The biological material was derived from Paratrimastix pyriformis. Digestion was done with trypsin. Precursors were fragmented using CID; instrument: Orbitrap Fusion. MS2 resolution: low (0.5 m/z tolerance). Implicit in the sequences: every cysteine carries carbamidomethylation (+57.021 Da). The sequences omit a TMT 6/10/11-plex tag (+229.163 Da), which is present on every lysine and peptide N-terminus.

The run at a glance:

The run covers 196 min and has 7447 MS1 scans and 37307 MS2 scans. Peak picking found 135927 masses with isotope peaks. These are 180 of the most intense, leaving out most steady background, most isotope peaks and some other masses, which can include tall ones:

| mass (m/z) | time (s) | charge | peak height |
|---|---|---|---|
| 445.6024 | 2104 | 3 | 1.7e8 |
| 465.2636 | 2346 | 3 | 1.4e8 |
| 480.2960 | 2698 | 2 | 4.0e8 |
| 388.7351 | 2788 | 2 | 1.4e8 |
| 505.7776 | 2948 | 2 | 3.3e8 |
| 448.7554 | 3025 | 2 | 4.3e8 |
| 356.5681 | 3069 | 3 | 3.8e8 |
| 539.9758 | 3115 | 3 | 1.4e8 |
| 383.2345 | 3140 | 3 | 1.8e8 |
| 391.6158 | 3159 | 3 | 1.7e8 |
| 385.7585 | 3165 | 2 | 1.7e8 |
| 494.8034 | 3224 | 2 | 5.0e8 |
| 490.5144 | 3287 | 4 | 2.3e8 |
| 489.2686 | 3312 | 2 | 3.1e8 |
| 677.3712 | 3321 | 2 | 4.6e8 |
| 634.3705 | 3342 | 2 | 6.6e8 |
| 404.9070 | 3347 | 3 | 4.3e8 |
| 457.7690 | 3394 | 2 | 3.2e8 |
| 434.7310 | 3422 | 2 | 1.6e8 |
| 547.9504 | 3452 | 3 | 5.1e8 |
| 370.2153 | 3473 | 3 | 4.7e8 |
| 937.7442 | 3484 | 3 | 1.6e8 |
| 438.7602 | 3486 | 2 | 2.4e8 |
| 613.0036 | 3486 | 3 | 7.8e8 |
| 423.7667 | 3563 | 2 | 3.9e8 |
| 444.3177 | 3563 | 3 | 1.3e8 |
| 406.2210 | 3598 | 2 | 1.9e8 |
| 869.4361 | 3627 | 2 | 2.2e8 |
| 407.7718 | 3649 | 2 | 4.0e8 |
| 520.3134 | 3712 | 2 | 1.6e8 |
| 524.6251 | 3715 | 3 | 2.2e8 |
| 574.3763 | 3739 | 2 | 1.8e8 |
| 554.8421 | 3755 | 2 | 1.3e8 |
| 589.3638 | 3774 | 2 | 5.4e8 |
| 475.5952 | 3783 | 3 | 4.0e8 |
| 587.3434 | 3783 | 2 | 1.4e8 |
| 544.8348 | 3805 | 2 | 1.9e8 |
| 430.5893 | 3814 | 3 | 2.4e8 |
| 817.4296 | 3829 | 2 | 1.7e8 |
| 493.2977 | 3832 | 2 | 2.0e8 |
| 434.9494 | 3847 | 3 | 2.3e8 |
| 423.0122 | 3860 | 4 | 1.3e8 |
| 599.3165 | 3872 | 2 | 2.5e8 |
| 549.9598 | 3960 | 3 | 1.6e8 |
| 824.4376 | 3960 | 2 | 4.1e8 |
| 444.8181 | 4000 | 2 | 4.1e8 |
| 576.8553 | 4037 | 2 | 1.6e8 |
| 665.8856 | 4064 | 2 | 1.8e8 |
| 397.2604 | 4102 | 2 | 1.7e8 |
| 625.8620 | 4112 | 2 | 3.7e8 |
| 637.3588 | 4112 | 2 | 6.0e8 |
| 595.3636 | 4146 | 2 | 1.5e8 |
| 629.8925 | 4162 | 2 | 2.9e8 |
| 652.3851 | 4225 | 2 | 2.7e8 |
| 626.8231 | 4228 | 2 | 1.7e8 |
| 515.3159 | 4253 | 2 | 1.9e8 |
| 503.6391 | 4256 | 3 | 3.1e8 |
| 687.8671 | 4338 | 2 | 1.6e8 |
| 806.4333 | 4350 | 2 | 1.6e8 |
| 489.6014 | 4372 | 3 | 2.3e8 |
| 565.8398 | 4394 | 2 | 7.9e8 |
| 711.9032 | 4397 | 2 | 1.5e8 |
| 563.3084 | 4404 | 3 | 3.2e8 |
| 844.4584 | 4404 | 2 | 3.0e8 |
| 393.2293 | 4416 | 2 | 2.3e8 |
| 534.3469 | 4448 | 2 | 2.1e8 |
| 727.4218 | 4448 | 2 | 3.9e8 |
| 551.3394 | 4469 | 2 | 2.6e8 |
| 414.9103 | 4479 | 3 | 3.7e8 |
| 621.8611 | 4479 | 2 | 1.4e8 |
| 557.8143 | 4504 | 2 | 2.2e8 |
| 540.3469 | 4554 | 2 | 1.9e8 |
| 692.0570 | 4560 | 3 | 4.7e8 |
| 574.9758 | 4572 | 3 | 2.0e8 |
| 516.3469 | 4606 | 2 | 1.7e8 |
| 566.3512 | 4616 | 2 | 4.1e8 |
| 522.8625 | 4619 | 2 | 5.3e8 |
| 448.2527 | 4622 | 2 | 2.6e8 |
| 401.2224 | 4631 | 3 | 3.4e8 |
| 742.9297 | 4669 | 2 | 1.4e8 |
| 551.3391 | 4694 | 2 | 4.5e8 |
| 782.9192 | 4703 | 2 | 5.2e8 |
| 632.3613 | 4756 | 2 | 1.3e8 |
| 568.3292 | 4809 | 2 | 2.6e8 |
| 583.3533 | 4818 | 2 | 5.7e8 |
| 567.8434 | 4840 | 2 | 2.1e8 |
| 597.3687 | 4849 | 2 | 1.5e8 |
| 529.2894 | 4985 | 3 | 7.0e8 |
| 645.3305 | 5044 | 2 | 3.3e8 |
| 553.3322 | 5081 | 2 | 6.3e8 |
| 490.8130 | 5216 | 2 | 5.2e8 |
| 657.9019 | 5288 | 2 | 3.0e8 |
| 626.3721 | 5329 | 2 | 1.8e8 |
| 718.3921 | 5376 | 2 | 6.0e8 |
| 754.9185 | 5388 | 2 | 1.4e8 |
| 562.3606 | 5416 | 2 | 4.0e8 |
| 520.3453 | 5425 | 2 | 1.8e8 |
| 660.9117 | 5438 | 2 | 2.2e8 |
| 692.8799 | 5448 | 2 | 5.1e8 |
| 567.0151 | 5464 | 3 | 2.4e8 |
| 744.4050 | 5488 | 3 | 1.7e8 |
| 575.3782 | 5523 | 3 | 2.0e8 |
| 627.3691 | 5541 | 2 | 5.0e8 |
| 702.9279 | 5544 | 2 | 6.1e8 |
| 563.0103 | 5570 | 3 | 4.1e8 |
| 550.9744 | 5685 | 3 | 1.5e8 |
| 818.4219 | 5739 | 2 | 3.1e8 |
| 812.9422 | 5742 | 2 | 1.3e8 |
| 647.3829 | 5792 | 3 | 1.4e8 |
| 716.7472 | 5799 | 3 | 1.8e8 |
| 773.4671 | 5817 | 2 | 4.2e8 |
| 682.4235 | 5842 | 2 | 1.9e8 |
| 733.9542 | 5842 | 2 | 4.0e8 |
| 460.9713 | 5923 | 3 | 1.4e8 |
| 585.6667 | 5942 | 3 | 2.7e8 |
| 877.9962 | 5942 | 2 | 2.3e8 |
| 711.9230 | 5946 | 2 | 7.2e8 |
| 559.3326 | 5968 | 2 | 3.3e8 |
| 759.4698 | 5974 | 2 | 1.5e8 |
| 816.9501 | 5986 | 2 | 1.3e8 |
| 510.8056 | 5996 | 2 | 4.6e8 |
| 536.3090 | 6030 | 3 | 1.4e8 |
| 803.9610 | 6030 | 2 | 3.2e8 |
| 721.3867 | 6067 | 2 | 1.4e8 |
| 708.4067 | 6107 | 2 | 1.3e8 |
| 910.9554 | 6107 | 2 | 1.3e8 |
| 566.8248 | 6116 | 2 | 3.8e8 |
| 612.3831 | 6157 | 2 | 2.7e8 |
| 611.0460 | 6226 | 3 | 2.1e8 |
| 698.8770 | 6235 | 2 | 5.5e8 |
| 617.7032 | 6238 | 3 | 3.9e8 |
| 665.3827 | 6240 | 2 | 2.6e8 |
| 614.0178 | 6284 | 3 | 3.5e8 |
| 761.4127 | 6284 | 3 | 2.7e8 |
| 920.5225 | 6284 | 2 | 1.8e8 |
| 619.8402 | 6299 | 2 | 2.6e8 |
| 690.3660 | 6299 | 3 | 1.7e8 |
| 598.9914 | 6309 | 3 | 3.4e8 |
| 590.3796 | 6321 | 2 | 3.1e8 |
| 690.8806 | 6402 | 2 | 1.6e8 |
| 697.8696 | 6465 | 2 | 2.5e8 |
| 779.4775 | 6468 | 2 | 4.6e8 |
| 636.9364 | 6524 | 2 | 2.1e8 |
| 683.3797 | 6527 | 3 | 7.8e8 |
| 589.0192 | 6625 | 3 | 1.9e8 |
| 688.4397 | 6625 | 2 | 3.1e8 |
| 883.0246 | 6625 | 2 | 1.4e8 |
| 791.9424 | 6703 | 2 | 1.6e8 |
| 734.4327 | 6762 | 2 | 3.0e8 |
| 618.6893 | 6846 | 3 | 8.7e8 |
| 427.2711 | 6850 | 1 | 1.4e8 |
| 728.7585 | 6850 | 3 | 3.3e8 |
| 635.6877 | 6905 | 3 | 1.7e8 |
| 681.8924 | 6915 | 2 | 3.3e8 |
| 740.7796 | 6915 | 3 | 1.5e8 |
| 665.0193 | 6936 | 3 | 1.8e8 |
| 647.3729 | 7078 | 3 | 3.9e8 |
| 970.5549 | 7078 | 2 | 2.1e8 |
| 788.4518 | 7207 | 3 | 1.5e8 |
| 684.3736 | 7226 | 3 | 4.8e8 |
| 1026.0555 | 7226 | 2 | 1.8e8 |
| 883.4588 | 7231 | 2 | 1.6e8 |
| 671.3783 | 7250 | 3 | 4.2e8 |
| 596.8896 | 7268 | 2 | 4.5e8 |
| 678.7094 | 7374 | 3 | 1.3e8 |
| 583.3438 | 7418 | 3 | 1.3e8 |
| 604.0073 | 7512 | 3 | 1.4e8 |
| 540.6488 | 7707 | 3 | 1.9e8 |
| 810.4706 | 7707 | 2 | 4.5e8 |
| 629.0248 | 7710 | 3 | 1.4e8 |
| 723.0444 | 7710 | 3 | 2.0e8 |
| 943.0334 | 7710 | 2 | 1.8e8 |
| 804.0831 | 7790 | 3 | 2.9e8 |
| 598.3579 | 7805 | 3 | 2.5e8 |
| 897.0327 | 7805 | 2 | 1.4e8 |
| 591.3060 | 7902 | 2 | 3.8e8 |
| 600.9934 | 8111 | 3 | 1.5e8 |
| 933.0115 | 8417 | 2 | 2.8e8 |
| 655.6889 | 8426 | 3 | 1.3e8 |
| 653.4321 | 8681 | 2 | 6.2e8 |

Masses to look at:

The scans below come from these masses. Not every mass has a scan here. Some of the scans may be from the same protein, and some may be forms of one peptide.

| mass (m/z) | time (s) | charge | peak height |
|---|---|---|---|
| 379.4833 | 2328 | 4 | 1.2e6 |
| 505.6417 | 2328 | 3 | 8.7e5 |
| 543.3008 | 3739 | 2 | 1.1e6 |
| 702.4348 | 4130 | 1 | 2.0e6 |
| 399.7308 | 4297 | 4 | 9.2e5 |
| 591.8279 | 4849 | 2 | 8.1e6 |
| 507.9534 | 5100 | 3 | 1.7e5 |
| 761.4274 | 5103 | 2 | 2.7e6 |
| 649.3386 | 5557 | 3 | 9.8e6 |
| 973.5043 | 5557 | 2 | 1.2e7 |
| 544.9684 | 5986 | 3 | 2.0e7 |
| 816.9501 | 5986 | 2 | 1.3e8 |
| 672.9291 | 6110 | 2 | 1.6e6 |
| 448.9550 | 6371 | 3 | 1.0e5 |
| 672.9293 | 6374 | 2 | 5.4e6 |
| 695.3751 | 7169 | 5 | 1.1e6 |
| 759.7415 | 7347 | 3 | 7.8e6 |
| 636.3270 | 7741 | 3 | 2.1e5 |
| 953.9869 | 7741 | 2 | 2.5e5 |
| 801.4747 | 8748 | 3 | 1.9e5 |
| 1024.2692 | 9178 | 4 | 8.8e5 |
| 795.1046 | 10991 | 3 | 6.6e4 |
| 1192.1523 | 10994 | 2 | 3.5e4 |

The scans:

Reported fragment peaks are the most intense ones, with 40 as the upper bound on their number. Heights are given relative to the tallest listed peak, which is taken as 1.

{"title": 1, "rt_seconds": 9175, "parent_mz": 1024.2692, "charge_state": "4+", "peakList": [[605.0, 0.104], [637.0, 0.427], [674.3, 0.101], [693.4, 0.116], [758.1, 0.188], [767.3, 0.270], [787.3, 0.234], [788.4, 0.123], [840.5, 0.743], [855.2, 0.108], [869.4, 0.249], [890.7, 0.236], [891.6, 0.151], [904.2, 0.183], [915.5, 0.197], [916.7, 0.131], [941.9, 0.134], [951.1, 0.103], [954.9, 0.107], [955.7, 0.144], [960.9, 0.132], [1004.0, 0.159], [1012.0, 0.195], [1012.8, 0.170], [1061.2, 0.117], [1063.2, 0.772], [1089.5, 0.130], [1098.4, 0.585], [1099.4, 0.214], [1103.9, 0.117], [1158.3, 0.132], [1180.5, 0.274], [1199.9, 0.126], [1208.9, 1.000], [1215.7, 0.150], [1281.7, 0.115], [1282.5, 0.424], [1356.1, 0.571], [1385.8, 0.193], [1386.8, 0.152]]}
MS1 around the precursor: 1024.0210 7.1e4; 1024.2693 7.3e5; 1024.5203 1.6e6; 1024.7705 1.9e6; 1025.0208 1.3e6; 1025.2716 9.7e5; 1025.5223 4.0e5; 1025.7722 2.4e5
Possible identities: {"AEEDIGAGDQGIM[+15.9949]FGYATNETPELMPLSHLLATK": "strong"}
Source protein: S-adenosylmethionine synthase (PAPYR_3833, A0ABQ8UNS9)
Fragment assignments: 605.0 y9++ | 637.0 b11++ | 674.3 b4+ | 840.5 y13++ or b14++ | 855.2 y21+++ | 890.7 y14++ | 904.2 y22+++ | 915.5 b7+ | 941.9 y23+++ | 960.9 y24+++ | 1098.4 y18++ | 1158.3 b20++ | 1208.9 y9+ or b21++ | 1215.7 b10+ | 1281.7 y21++ | 1385.8 b12+ | 1386.8 b12+ M+1

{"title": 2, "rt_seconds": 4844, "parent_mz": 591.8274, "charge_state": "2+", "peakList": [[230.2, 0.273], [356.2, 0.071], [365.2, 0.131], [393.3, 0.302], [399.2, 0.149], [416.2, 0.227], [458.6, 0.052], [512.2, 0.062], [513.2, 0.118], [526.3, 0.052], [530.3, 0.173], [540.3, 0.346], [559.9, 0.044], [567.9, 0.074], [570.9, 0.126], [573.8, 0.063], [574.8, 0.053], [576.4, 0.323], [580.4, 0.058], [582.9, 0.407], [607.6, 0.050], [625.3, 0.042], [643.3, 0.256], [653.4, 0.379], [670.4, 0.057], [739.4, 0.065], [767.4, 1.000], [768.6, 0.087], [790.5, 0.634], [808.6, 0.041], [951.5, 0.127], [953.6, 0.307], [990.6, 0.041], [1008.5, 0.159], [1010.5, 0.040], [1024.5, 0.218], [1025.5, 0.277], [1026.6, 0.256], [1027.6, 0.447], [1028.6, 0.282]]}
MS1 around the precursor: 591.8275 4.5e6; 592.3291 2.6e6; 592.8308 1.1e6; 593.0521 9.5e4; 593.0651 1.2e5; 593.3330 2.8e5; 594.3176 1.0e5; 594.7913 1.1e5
Possible identities: {"YFINPSGR": "very strong"}
Source protein: S-adenosylmethionine synthase (PAPYR_3833, A0ABQ8UNS9)
Fragment assignments: 365.2 a1+ | 393.3 b1+ | 399.2 y4-NH3+ | 416.2 y4+ | 513.2 y5-NH3+ | 530.3 y5+ | 540.3 b2+ | 582.9 p-H2O++ | 643.3 y6+ | 653.4 b3+ | 739.4 a4+ | 767.4 b4+ | 768.6 b4+ M+1 | 790.5 y7+ | 951.5 b6+ | 990.6 b7-H2O+ | 1008.5 b7+

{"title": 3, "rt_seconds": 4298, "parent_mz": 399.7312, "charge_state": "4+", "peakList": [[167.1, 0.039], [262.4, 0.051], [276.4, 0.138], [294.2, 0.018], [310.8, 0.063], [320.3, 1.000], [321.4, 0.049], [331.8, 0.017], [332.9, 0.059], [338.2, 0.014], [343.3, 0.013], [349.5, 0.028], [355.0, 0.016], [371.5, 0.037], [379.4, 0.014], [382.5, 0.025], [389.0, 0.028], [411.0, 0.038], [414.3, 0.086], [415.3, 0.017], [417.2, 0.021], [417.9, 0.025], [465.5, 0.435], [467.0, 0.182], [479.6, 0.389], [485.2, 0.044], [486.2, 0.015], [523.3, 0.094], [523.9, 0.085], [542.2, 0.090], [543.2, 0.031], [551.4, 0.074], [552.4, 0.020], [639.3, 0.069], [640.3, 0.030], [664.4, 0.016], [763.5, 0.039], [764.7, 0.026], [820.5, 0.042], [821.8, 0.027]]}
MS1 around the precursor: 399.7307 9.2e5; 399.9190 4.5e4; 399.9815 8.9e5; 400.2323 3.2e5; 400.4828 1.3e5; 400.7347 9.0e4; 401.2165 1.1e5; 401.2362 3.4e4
Possible identities: {"IAHLVGHPGFYR": "very strong"}
Source protein: Uncharacterized protein (PAPYR_9879, A0ABQ8UB17)
Fragment assignments: 276.4 b3++ | 320.3 y5++ or b7+++ | 332.9 b4++ | 338.2 y2+ | 382.5 b5++ | 411.0 b6++ | 414.3 b2+ | 415.3 b2+ M+1 | 417.2 y7++ | 467.0 y8++ | 479.6 b7++ | 485.2 y3+ | 486.2 y3+ M+1 | 523.3 y9++ or a3+ | 542.2 y4+ | 543.2 y4+ M+1 | 551.4 b3+ | 552.4 b3+ M+1 | 639.3 y5+ | 640.3 y5+ M+1 | 664.4 b4+ | 763.5 b5+ | 820.5 b6+

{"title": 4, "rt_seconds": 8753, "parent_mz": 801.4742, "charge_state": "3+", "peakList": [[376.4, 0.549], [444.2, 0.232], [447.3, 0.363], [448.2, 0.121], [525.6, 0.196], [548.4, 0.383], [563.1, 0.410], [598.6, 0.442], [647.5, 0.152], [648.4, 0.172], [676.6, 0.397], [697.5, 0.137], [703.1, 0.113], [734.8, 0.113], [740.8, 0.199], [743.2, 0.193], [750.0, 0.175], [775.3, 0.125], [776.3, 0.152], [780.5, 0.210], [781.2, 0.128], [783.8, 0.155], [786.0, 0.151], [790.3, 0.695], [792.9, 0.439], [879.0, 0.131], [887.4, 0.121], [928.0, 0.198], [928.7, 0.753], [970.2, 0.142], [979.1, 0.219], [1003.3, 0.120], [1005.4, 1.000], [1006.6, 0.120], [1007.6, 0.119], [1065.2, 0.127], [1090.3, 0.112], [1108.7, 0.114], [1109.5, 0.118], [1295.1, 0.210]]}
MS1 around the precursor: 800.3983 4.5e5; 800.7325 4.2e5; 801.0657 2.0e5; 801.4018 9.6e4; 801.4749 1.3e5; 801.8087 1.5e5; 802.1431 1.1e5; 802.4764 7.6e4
Possible identities: {"TIPGVVGTLGAVGFEQVTAK": "strong"}
Source protein: Sister chromatid cohesion protein DCC1 (PAPYR_3895, A0ABQ8UM11)
Fragment assignments: 376.4 y1+ | 444.2 b2+ | 447.3 y2+ | 448.2 y2+ M+1 | 548.4 y3+ | 563.1 b10++ | 598.6 b11++ or b4+ | 647.5 y4+ | 648.4 b12++ | 676.6 b13++ | 697.5 b5+ | 750.0 b14++ | 775.3 y13++ or y5+ | 928.0 b17++ | 1005.4 b19-H2O++ | 1108.7 y8+

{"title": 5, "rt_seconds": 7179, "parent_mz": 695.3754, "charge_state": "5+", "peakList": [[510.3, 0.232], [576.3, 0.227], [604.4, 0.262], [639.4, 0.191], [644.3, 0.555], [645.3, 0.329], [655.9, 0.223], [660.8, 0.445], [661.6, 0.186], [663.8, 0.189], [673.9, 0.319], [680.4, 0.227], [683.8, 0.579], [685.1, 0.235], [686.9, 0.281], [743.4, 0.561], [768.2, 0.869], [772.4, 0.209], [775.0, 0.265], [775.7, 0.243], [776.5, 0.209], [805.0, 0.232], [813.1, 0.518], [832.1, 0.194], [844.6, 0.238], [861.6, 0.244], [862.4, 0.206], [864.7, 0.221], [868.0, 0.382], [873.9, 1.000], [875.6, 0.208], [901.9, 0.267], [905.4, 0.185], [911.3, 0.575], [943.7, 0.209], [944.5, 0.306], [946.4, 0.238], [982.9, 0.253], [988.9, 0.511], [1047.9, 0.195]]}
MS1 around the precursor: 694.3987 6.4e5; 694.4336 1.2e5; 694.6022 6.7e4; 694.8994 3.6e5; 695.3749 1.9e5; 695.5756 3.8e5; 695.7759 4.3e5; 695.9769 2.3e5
Possible identities: {"VDTVVISTQHAEDVSNEVLRPALMEHVVR": "very strong"}
Source protein: S-adenosylmethionine synthase (PAPYR_3833, A0ABQ8UNS9)
Fragment assignments: 510.3 y4+ | 604.4 y10++ | 639.4 y5+ | 644.3 b4+ | 743.4 b5+ | 775.0 y13++ | 813.1 b13++ | 832.1 y14++ | 875.6 y15++ | 943.7 b7+

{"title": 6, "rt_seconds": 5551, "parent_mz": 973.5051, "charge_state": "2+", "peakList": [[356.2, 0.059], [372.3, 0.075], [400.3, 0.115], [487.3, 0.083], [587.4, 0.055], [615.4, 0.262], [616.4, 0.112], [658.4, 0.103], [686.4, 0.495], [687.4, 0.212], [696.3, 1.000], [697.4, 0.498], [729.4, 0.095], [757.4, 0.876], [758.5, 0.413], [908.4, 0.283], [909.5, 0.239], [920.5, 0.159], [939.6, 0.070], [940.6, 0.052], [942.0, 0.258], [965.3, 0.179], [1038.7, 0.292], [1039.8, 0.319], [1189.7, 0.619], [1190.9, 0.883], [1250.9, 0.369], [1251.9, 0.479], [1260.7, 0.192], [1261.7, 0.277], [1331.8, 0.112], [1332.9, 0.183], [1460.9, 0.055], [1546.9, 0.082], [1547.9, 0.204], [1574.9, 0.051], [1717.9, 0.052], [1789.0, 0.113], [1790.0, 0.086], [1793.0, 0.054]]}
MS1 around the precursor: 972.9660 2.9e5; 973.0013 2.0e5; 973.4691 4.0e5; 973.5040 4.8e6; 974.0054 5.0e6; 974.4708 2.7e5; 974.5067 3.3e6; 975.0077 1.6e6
Possible identities: {"GISQAAPLAPDYCPTR": "strong"}
Source protein: beta-N-acetylhexosaminidase (PAPYR_883, A0ABQ8UT37)
Fragment assignments: 356.2 y3-NH3+ | 372.3 a2+ | 400.3 b2+ | 487.3 b3+ | 587.4 a4+ | 615.4 b4+ | 616.4 b4+ M+1 | 658.4 a5+ | 686.4 b5+ | 687.4 b5+ M+1 | 696.3 y5+ | 697.4 y5+ M+1 | 729.4 a6+ | 757.4 b6+ | 758.5 b6+ M+1 | 908.4 y7+ | 939.6 a8+ | 1038.7 b9+ | 1189.7 y10+ | 1250.9 b11+ | 1260.7 y11+ | 1331.8 y12+ | 1546.9 y14+

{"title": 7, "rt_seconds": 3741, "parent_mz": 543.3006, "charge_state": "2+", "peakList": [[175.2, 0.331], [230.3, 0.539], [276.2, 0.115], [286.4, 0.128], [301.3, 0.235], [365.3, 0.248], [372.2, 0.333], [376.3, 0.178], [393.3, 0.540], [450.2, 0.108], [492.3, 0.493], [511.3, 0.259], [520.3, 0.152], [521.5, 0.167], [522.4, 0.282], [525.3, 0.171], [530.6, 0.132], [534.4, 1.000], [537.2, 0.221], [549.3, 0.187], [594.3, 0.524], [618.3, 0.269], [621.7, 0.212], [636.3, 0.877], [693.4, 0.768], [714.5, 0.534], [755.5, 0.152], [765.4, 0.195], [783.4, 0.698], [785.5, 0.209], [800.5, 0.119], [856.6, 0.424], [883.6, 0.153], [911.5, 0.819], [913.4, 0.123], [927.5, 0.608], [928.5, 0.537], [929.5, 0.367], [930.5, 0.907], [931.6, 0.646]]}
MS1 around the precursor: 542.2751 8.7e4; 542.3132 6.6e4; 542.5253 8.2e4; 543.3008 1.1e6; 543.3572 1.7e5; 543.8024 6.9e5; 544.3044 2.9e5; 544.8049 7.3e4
Possible identities: {"YVGSFQR": "very strong"}
Source protein: Rho-GAP domain-containing protein (PAPYR_4921, A0ABQ8ULJ9)
Fragment assignments: 175.2 y1+ | 365.3 a1+ | 393.3 b1+ | 450.2 y3+ | 492.3 b2+ | 520.3 y4-NH3+ | 534.4 p-H2O++ | 537.2 y4+ | 549.3 b3+ | 594.3 y5+ | 618.3 b4-H2O+ | 636.3 b4+ | 693.4 y6+ | 755.5 a5+ | 765.4 b5-H2O+ | 783.4 b5+ | 911.5 b6+

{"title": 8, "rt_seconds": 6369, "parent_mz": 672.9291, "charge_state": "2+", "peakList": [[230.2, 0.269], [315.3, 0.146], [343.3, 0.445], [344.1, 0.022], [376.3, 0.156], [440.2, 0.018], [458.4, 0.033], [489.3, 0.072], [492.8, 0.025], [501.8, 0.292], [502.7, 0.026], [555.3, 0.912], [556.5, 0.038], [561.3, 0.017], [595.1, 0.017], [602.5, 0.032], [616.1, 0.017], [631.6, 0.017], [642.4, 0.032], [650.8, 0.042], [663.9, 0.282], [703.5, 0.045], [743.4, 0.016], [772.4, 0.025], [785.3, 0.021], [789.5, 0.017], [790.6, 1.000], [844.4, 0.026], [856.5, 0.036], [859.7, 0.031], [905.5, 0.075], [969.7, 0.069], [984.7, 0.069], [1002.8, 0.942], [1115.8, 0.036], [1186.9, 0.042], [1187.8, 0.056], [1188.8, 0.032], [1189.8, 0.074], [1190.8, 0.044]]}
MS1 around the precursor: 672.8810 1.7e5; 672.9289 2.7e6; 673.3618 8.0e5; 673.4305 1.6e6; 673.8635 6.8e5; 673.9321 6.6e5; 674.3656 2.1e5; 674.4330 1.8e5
Possible identities: {"LPN[+0.9840]STLIK": "very strong"}
Source protein: S-adenosylmethionine synthase (PAPYR_3833, A0ABQ8UNS9)
Fragment assignments: 315.3 a1+ | 343.3 b1+ | 376.3 y1+ | 489.3 y2+ | 492.8 y7-H2O++ | 501.8 y7++ | 555.3 b3+ | 556.5 b3+ M+1 | 602.5 y3+ | 642.4 b4+ | 663.9 p-H2O++ | 703.5 y4+ | 743.4 b5+ | 790.6 y5+ | 856.5 b6+ | 905.5 y6+ | 969.7 b7+ | 984.7 y7-H2O+ | 1002.8 y7+

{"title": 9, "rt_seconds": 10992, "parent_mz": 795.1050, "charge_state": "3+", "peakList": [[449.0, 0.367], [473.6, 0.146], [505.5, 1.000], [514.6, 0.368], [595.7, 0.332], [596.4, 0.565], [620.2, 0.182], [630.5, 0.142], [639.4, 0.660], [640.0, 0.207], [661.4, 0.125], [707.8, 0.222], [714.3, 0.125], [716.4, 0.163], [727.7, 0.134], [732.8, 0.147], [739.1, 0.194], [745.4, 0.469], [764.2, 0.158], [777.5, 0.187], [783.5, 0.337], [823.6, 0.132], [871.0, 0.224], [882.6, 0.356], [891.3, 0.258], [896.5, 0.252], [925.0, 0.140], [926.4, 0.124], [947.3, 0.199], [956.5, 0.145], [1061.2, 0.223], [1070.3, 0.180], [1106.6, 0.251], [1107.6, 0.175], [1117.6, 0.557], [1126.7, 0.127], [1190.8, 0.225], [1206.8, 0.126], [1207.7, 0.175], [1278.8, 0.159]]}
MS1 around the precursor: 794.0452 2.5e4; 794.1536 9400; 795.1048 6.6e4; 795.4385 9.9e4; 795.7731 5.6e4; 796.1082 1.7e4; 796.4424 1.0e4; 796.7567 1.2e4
Possible identities: {"INASVLSLYSPILYSEGTLN": "strong"}
Source protein: Uncharacterized protein (PAPYR_9879, A0ABQ8UB17)
Fragment assignments: 514.6 b8++ | 620.2 y6+ | 630.5 b10-H2O++ | 639.4 b10++ | 714.3 b5+ | 783.5 y7+ | 882.6 b14++ | 896.5 y8+ | 926.4 b15++ | 1106.6 y10+ | 1107.6 y10+ M+1 | 1190.8 b9+

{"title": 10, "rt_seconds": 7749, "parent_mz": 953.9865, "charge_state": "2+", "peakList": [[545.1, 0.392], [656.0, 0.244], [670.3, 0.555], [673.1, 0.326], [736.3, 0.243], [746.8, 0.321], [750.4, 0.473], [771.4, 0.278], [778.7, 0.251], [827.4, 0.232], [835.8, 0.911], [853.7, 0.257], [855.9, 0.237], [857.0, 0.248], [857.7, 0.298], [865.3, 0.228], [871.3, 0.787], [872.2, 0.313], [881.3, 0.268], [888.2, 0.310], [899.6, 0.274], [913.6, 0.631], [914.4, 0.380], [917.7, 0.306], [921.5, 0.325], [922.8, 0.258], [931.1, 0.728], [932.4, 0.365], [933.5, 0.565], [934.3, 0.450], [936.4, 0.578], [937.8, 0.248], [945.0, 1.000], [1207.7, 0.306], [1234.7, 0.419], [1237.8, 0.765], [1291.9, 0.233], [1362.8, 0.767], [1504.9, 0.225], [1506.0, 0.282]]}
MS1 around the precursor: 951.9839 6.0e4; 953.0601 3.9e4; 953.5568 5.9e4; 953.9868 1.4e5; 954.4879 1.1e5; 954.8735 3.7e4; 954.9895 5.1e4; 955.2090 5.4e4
Possible identities: {"IIVDTYGGWGAHGGGAF": "very strong"}
Source protein: S-adenosylmethionine synthase (PAPYR_3833, A0ABQ8UNS9)
Fragment assignments: 545.1 y6+ | 670.3 b4+ | 673.1 y8+ | 750.4 b12++ | 771.4 b5+ | 835.8 b15++ | 945.0 p-H2O++ | 1234.7 b9+

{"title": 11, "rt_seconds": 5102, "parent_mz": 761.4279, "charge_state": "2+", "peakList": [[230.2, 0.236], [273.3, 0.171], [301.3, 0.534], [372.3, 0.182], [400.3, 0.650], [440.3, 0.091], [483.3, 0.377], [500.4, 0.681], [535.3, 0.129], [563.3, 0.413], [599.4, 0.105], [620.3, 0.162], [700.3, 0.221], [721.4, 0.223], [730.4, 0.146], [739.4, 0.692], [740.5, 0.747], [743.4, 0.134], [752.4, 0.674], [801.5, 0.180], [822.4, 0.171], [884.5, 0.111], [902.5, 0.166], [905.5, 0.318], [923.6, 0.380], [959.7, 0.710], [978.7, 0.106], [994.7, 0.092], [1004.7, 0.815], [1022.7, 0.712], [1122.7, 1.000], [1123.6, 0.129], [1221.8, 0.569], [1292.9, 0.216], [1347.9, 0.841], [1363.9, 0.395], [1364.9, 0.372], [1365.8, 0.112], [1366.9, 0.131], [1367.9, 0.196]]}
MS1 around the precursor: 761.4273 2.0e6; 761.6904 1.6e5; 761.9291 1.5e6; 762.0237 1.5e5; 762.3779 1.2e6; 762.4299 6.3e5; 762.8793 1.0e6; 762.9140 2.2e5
Possible identities: {"AVYGTTTVPLDR": "very strong"}
Source protein: Uncharacterized protein (PAPYR_1766, A0ABQ8UR90)
Fragment assignments: 273.3 a1+ | 301.3 b1+ | 372.3 a2+ | 400.3 b2+ | 500.4 y4+ | 535.3 a3+ | 563.3 b3+ | 599.4 y5+ | 620.3 b4+ | 700.3 y6+ | 721.4 b5+ | 752.4 p-H2O++ | 801.5 y7+ | 822.4 b6+ | 884.5 y8-H2O+ | 902.5 y8+ | 905.5 b7-H2O+ | 923.6 b7+ | 959.7 y9+ | 994.7 a8+ | 1004.7 b8-H2O+ | 1022.7 b8+ | 1122.7 y10+ | 1123.6 y10+ M+1 | 1221.8 y11+ | 1347.9 b11+

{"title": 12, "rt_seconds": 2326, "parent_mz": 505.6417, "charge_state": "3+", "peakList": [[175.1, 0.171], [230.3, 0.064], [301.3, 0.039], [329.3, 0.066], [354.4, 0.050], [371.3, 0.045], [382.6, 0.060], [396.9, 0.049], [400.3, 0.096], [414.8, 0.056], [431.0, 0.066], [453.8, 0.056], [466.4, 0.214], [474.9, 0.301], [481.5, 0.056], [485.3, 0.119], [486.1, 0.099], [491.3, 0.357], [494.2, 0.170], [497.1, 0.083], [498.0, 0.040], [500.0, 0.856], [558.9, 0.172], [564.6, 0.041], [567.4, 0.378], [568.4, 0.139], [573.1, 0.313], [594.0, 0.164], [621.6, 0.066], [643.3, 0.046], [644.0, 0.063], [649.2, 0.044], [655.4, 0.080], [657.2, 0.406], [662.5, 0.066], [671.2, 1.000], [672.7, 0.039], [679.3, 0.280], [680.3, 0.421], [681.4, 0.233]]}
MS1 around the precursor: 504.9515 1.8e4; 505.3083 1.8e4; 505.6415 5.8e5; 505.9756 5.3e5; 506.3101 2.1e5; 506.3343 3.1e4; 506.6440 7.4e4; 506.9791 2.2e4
Possible identities: {"VAPGTHRPVPVR": "very strong"}
Source protein: S-adenosylmethionine synthase (PAPYR_3833, A0ABQ8UNS9)
Fragment assignments: 175.1 y1+ | 301.3 a1+ | 329.3 b1+ | 371.3 y3+ | 396.9 b6++ | 400.3 b2+ | 431.0 y7++ | 474.9 b7++ | 500.0 p-H2O+++ | 567.4 y5+ | 568.4 y5+ M+1 | 573.1 b9++ | 594.0 y11++ | 621.6 b10++ | 655.4 b5+ | 671.2 b11++

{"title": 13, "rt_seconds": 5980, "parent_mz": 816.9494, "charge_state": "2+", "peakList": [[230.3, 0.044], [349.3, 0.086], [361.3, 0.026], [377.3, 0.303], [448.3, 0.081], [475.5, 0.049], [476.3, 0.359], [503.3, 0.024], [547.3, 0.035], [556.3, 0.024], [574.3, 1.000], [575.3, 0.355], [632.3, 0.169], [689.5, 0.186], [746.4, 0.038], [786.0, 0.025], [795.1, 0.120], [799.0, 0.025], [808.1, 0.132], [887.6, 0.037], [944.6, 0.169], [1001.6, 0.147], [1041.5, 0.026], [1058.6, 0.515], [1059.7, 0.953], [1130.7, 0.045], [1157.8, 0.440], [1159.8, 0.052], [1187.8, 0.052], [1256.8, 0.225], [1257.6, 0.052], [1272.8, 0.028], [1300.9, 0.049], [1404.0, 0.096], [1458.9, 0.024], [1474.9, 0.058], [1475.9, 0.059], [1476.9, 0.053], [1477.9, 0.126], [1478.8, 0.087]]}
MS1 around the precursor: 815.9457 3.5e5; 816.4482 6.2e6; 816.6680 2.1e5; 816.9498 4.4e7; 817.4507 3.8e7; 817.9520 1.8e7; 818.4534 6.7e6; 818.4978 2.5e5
Possible identities: {"FVVGGPTGDAGLTGR": "very strong"}
Source protein: S-adenosylmethionine synthase (PAPYR_3833, A0ABQ8UNS9)
Fragment assignments: 349.3 a1+ | 377.3 b1+ | 448.3 a2+ | 476.3 b2+ | 503.3 y5+ | 547.3 a3+ | 556.3 y6-H2O+ | 574.3 y6+ | 632.3 b4+ | 689.5 b5+ or y7+ | 746.4 y8+ | 808.1 p-H2O++ | 887.6 b7+ | 944.6 y10+ or b8+ | 1001.6 y11+ | 1058.6 y12+ | 1059.7 b9+ | 1130.7 b10+ | 1157.8 y13+ | 1159.8 a11+ | 1187.8 b11+ | 1256.8 y14+ | 1257.6 y14+ M+1 | 1272.8 a12+ | 1300.9 b12+ | 1458.9 b14+

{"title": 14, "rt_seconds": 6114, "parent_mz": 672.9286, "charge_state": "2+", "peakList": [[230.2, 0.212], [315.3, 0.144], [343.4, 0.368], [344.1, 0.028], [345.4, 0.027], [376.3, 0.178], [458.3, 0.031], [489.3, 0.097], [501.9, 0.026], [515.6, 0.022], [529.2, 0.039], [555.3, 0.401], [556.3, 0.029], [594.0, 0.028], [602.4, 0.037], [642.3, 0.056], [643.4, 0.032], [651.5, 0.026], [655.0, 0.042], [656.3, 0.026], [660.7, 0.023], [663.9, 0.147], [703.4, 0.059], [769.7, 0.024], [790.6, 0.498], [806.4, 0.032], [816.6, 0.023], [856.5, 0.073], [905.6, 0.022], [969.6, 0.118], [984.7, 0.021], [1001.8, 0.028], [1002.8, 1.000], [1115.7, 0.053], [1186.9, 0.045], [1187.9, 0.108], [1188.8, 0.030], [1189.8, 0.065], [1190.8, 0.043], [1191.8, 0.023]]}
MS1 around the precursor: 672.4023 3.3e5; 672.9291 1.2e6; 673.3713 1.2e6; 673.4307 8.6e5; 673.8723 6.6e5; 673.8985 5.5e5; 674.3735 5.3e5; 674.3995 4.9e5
The same precursor as scan 8, but 4 min earlier. Recurring here: that scan's y1+, y2+, y3+, y4+, y5+, y6+, y7+ and y7++.
Possible identities: {"LPN[+0.9840]STLIK": "very strong"}
Source protein: S-adenosylmethionine synthase (PAPYR_3833, A0ABQ8UNS9)
Fragment assignments: 315.3 a1+ | 343.4 b1+ | 376.3 y1+ | 489.3 y2+ | 501.9 y7++ | 555.3 b3+ | 556.3 b3+ M+1 | 602.4 y3+ | 642.3 b4+ | 663.9 p-H2O++ | 703.4 y4+ | 790.6 y5+ | 856.5 b6+ | 905.6 y6+ | 969.6 b7+ | 984.7 y7-H2O+ | 1002.8 y7+

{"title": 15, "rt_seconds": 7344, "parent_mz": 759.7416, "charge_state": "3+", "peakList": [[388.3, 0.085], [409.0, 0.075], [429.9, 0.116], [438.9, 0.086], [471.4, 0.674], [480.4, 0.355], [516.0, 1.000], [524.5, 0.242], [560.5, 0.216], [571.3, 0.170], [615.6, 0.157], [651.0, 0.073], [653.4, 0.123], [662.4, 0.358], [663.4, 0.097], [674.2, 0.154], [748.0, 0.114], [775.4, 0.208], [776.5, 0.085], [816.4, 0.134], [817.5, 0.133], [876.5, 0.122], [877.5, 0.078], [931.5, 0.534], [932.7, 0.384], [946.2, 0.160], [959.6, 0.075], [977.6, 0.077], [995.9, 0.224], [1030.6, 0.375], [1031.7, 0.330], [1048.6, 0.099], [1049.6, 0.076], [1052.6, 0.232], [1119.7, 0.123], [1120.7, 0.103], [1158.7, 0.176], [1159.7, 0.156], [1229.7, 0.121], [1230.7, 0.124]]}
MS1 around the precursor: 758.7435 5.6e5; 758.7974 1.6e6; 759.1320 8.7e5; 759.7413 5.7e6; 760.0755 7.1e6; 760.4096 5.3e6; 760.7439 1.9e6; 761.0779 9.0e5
Possible identities: {"VFGEITTAAQVDYEHVIR": "very strong"}
Source protein: S-adenosylmethionine synthase (PAPYR_3833, A0ABQ8UNS9)
Fragment assignments: 388.3 b5++ | 409.0 y6++ | 438.9 b6++ | 516.0 y8++ | 524.5 y4+ | 560.5 b9++ | 615.6 y10++ or b10-H2O++ | 651.0 y11++ | 653.4 y5+ | 662.4 b4+ | 663.4 b4+ M+1 | 674.2 b11++ | 775.4 b5+ | 776.5 b5+ M+1 | 816.4 y6+ | 876.5 b6+ | 931.5 y7+ | 932.7 y7+ M+1 | 946.2 b15++ | 959.6 b7-H2O+ | 977.6 b7+ | 995.9 b16++ | 1030.6 y8+ | 1048.6 b8+ | 1049.6 b8+ M+1 | 1119.7 b9+ | 1120.7 b9+ M+1 | 1158.7 y9+ | 1159.7 y9+ M+1 | 1229.7 y10+ or b10-H2O+ | 1230.7 b10-NH3+

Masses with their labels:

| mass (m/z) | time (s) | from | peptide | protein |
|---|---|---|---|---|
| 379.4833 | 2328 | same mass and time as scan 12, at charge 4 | VAPGTHRPVPVR | S-adenosylmethionine synthase (A0ABQ8UNS9) |
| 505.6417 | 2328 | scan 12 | VAPGTHRPVPVR | S-adenosylmethionine synthase (A0ABQ8UNS9) |
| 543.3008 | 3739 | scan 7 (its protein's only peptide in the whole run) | YVGSFQR | Rho-GAP domain-containing protein (A0ABQ8ULJ9) (rests on one peptide) |
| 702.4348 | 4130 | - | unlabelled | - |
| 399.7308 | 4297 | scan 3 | IAHLVGHPGFYR | Uncharacterized protein (A0ABQ8UB17) |
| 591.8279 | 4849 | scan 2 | YFINPSGR | S-adenosylmethionine synthase (A0ABQ8UNS9) |
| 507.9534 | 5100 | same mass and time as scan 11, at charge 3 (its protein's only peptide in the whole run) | AVYGTTTVPLDR | Uncharacterized protein (A0ABQ8UR90) (rests on one peptide) |
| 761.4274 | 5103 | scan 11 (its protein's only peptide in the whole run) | AVYGTTTVPLDR | Uncharacterized protein (A0ABQ8UR90) (rests on one peptide) |
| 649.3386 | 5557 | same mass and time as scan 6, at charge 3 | GISQAAPLAPDYCPTR | beta-N-acetylhexosaminidase (A0ABQ8UT37) |
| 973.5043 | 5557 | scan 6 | GISQAAPLAPDYCPTR | beta-N-acetylhexosaminidase (A0ABQ8UT37) |
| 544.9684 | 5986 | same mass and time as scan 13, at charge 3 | FVVGGPTGDAGLTGR | S-adenosylmethionine synthase (A0ABQ8UNS9) |
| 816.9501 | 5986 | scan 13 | FVVGGPTGDAGLTGR | S-adenosylmethionine synthase (A0ABQ8UNS9) |
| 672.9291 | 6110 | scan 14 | LPN[+0.9840]STLIK | S-adenosylmethionine synthase (A0ABQ8UNS9) |
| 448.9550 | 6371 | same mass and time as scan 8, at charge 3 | LPN[+0.9840]STLIK | S-adenosylmethionine synthase (A0ABQ8UNS9) |
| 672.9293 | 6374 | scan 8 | LPN[+0.9840]STLIK | S-adenosylmethionine synthase (A0ABQ8UNS9) |
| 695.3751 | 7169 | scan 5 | VDTVVISTQHAEDVSNEVLRPALMEHVVR | S-adenosylmethionine synthase (A0ABQ8UNS9) |
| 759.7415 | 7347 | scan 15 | VFGEITTAAQVDYEHVIR | S-adenosylmethionine synthase (A0ABQ8UNS9) |
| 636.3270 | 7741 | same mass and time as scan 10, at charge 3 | IIVDTYGGWGAHGGGAF | S-adenosylmethionine synthase (A0ABQ8UNS9) |
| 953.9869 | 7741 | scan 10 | IIVDTYGGWGAHGGGAF | S-adenosylmethionine synthase (A0ABQ8UNS9) |
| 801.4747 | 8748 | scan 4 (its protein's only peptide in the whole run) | TIPGVVGTLGAVGFEQVTAK | Sister chromatid cohesion protein DCC1 (A0ABQ8UM11) (rests on one peptide) |
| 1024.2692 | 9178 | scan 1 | AEEDIGAGDQGIM[+15.9949]FGYATNETPELMPLSHLLATK | S-adenosylmethionine synthase (A0ABQ8UNS9) |
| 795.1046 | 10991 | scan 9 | INASVLSLYSPILYSEGTLN | Uncharacterized protein (A0ABQ8UB17) |
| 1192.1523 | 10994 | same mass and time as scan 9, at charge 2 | INASVLSLYSPILYSEGTLN | Uncharacterized protein (A0ABQ8UB17) |

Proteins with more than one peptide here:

- Scans 1, 2, 5, 8, 10, 12, 13, 14 and 15: 8 peptides of S-adenosylmethionine synthase (PAPYR_3833, A0ABQ8UNS9). These scans cover residues 58-75, 117-150, 181-221, 235-257, 259-275 and 333-340 of its 392 residues.
- Scans 3 and 9: 2 peptides of Uncharacterized protein (PAPYR_9879, A0ABQ8UB17). These scans cover residues 332-351 and 465-476 of its 867 residues.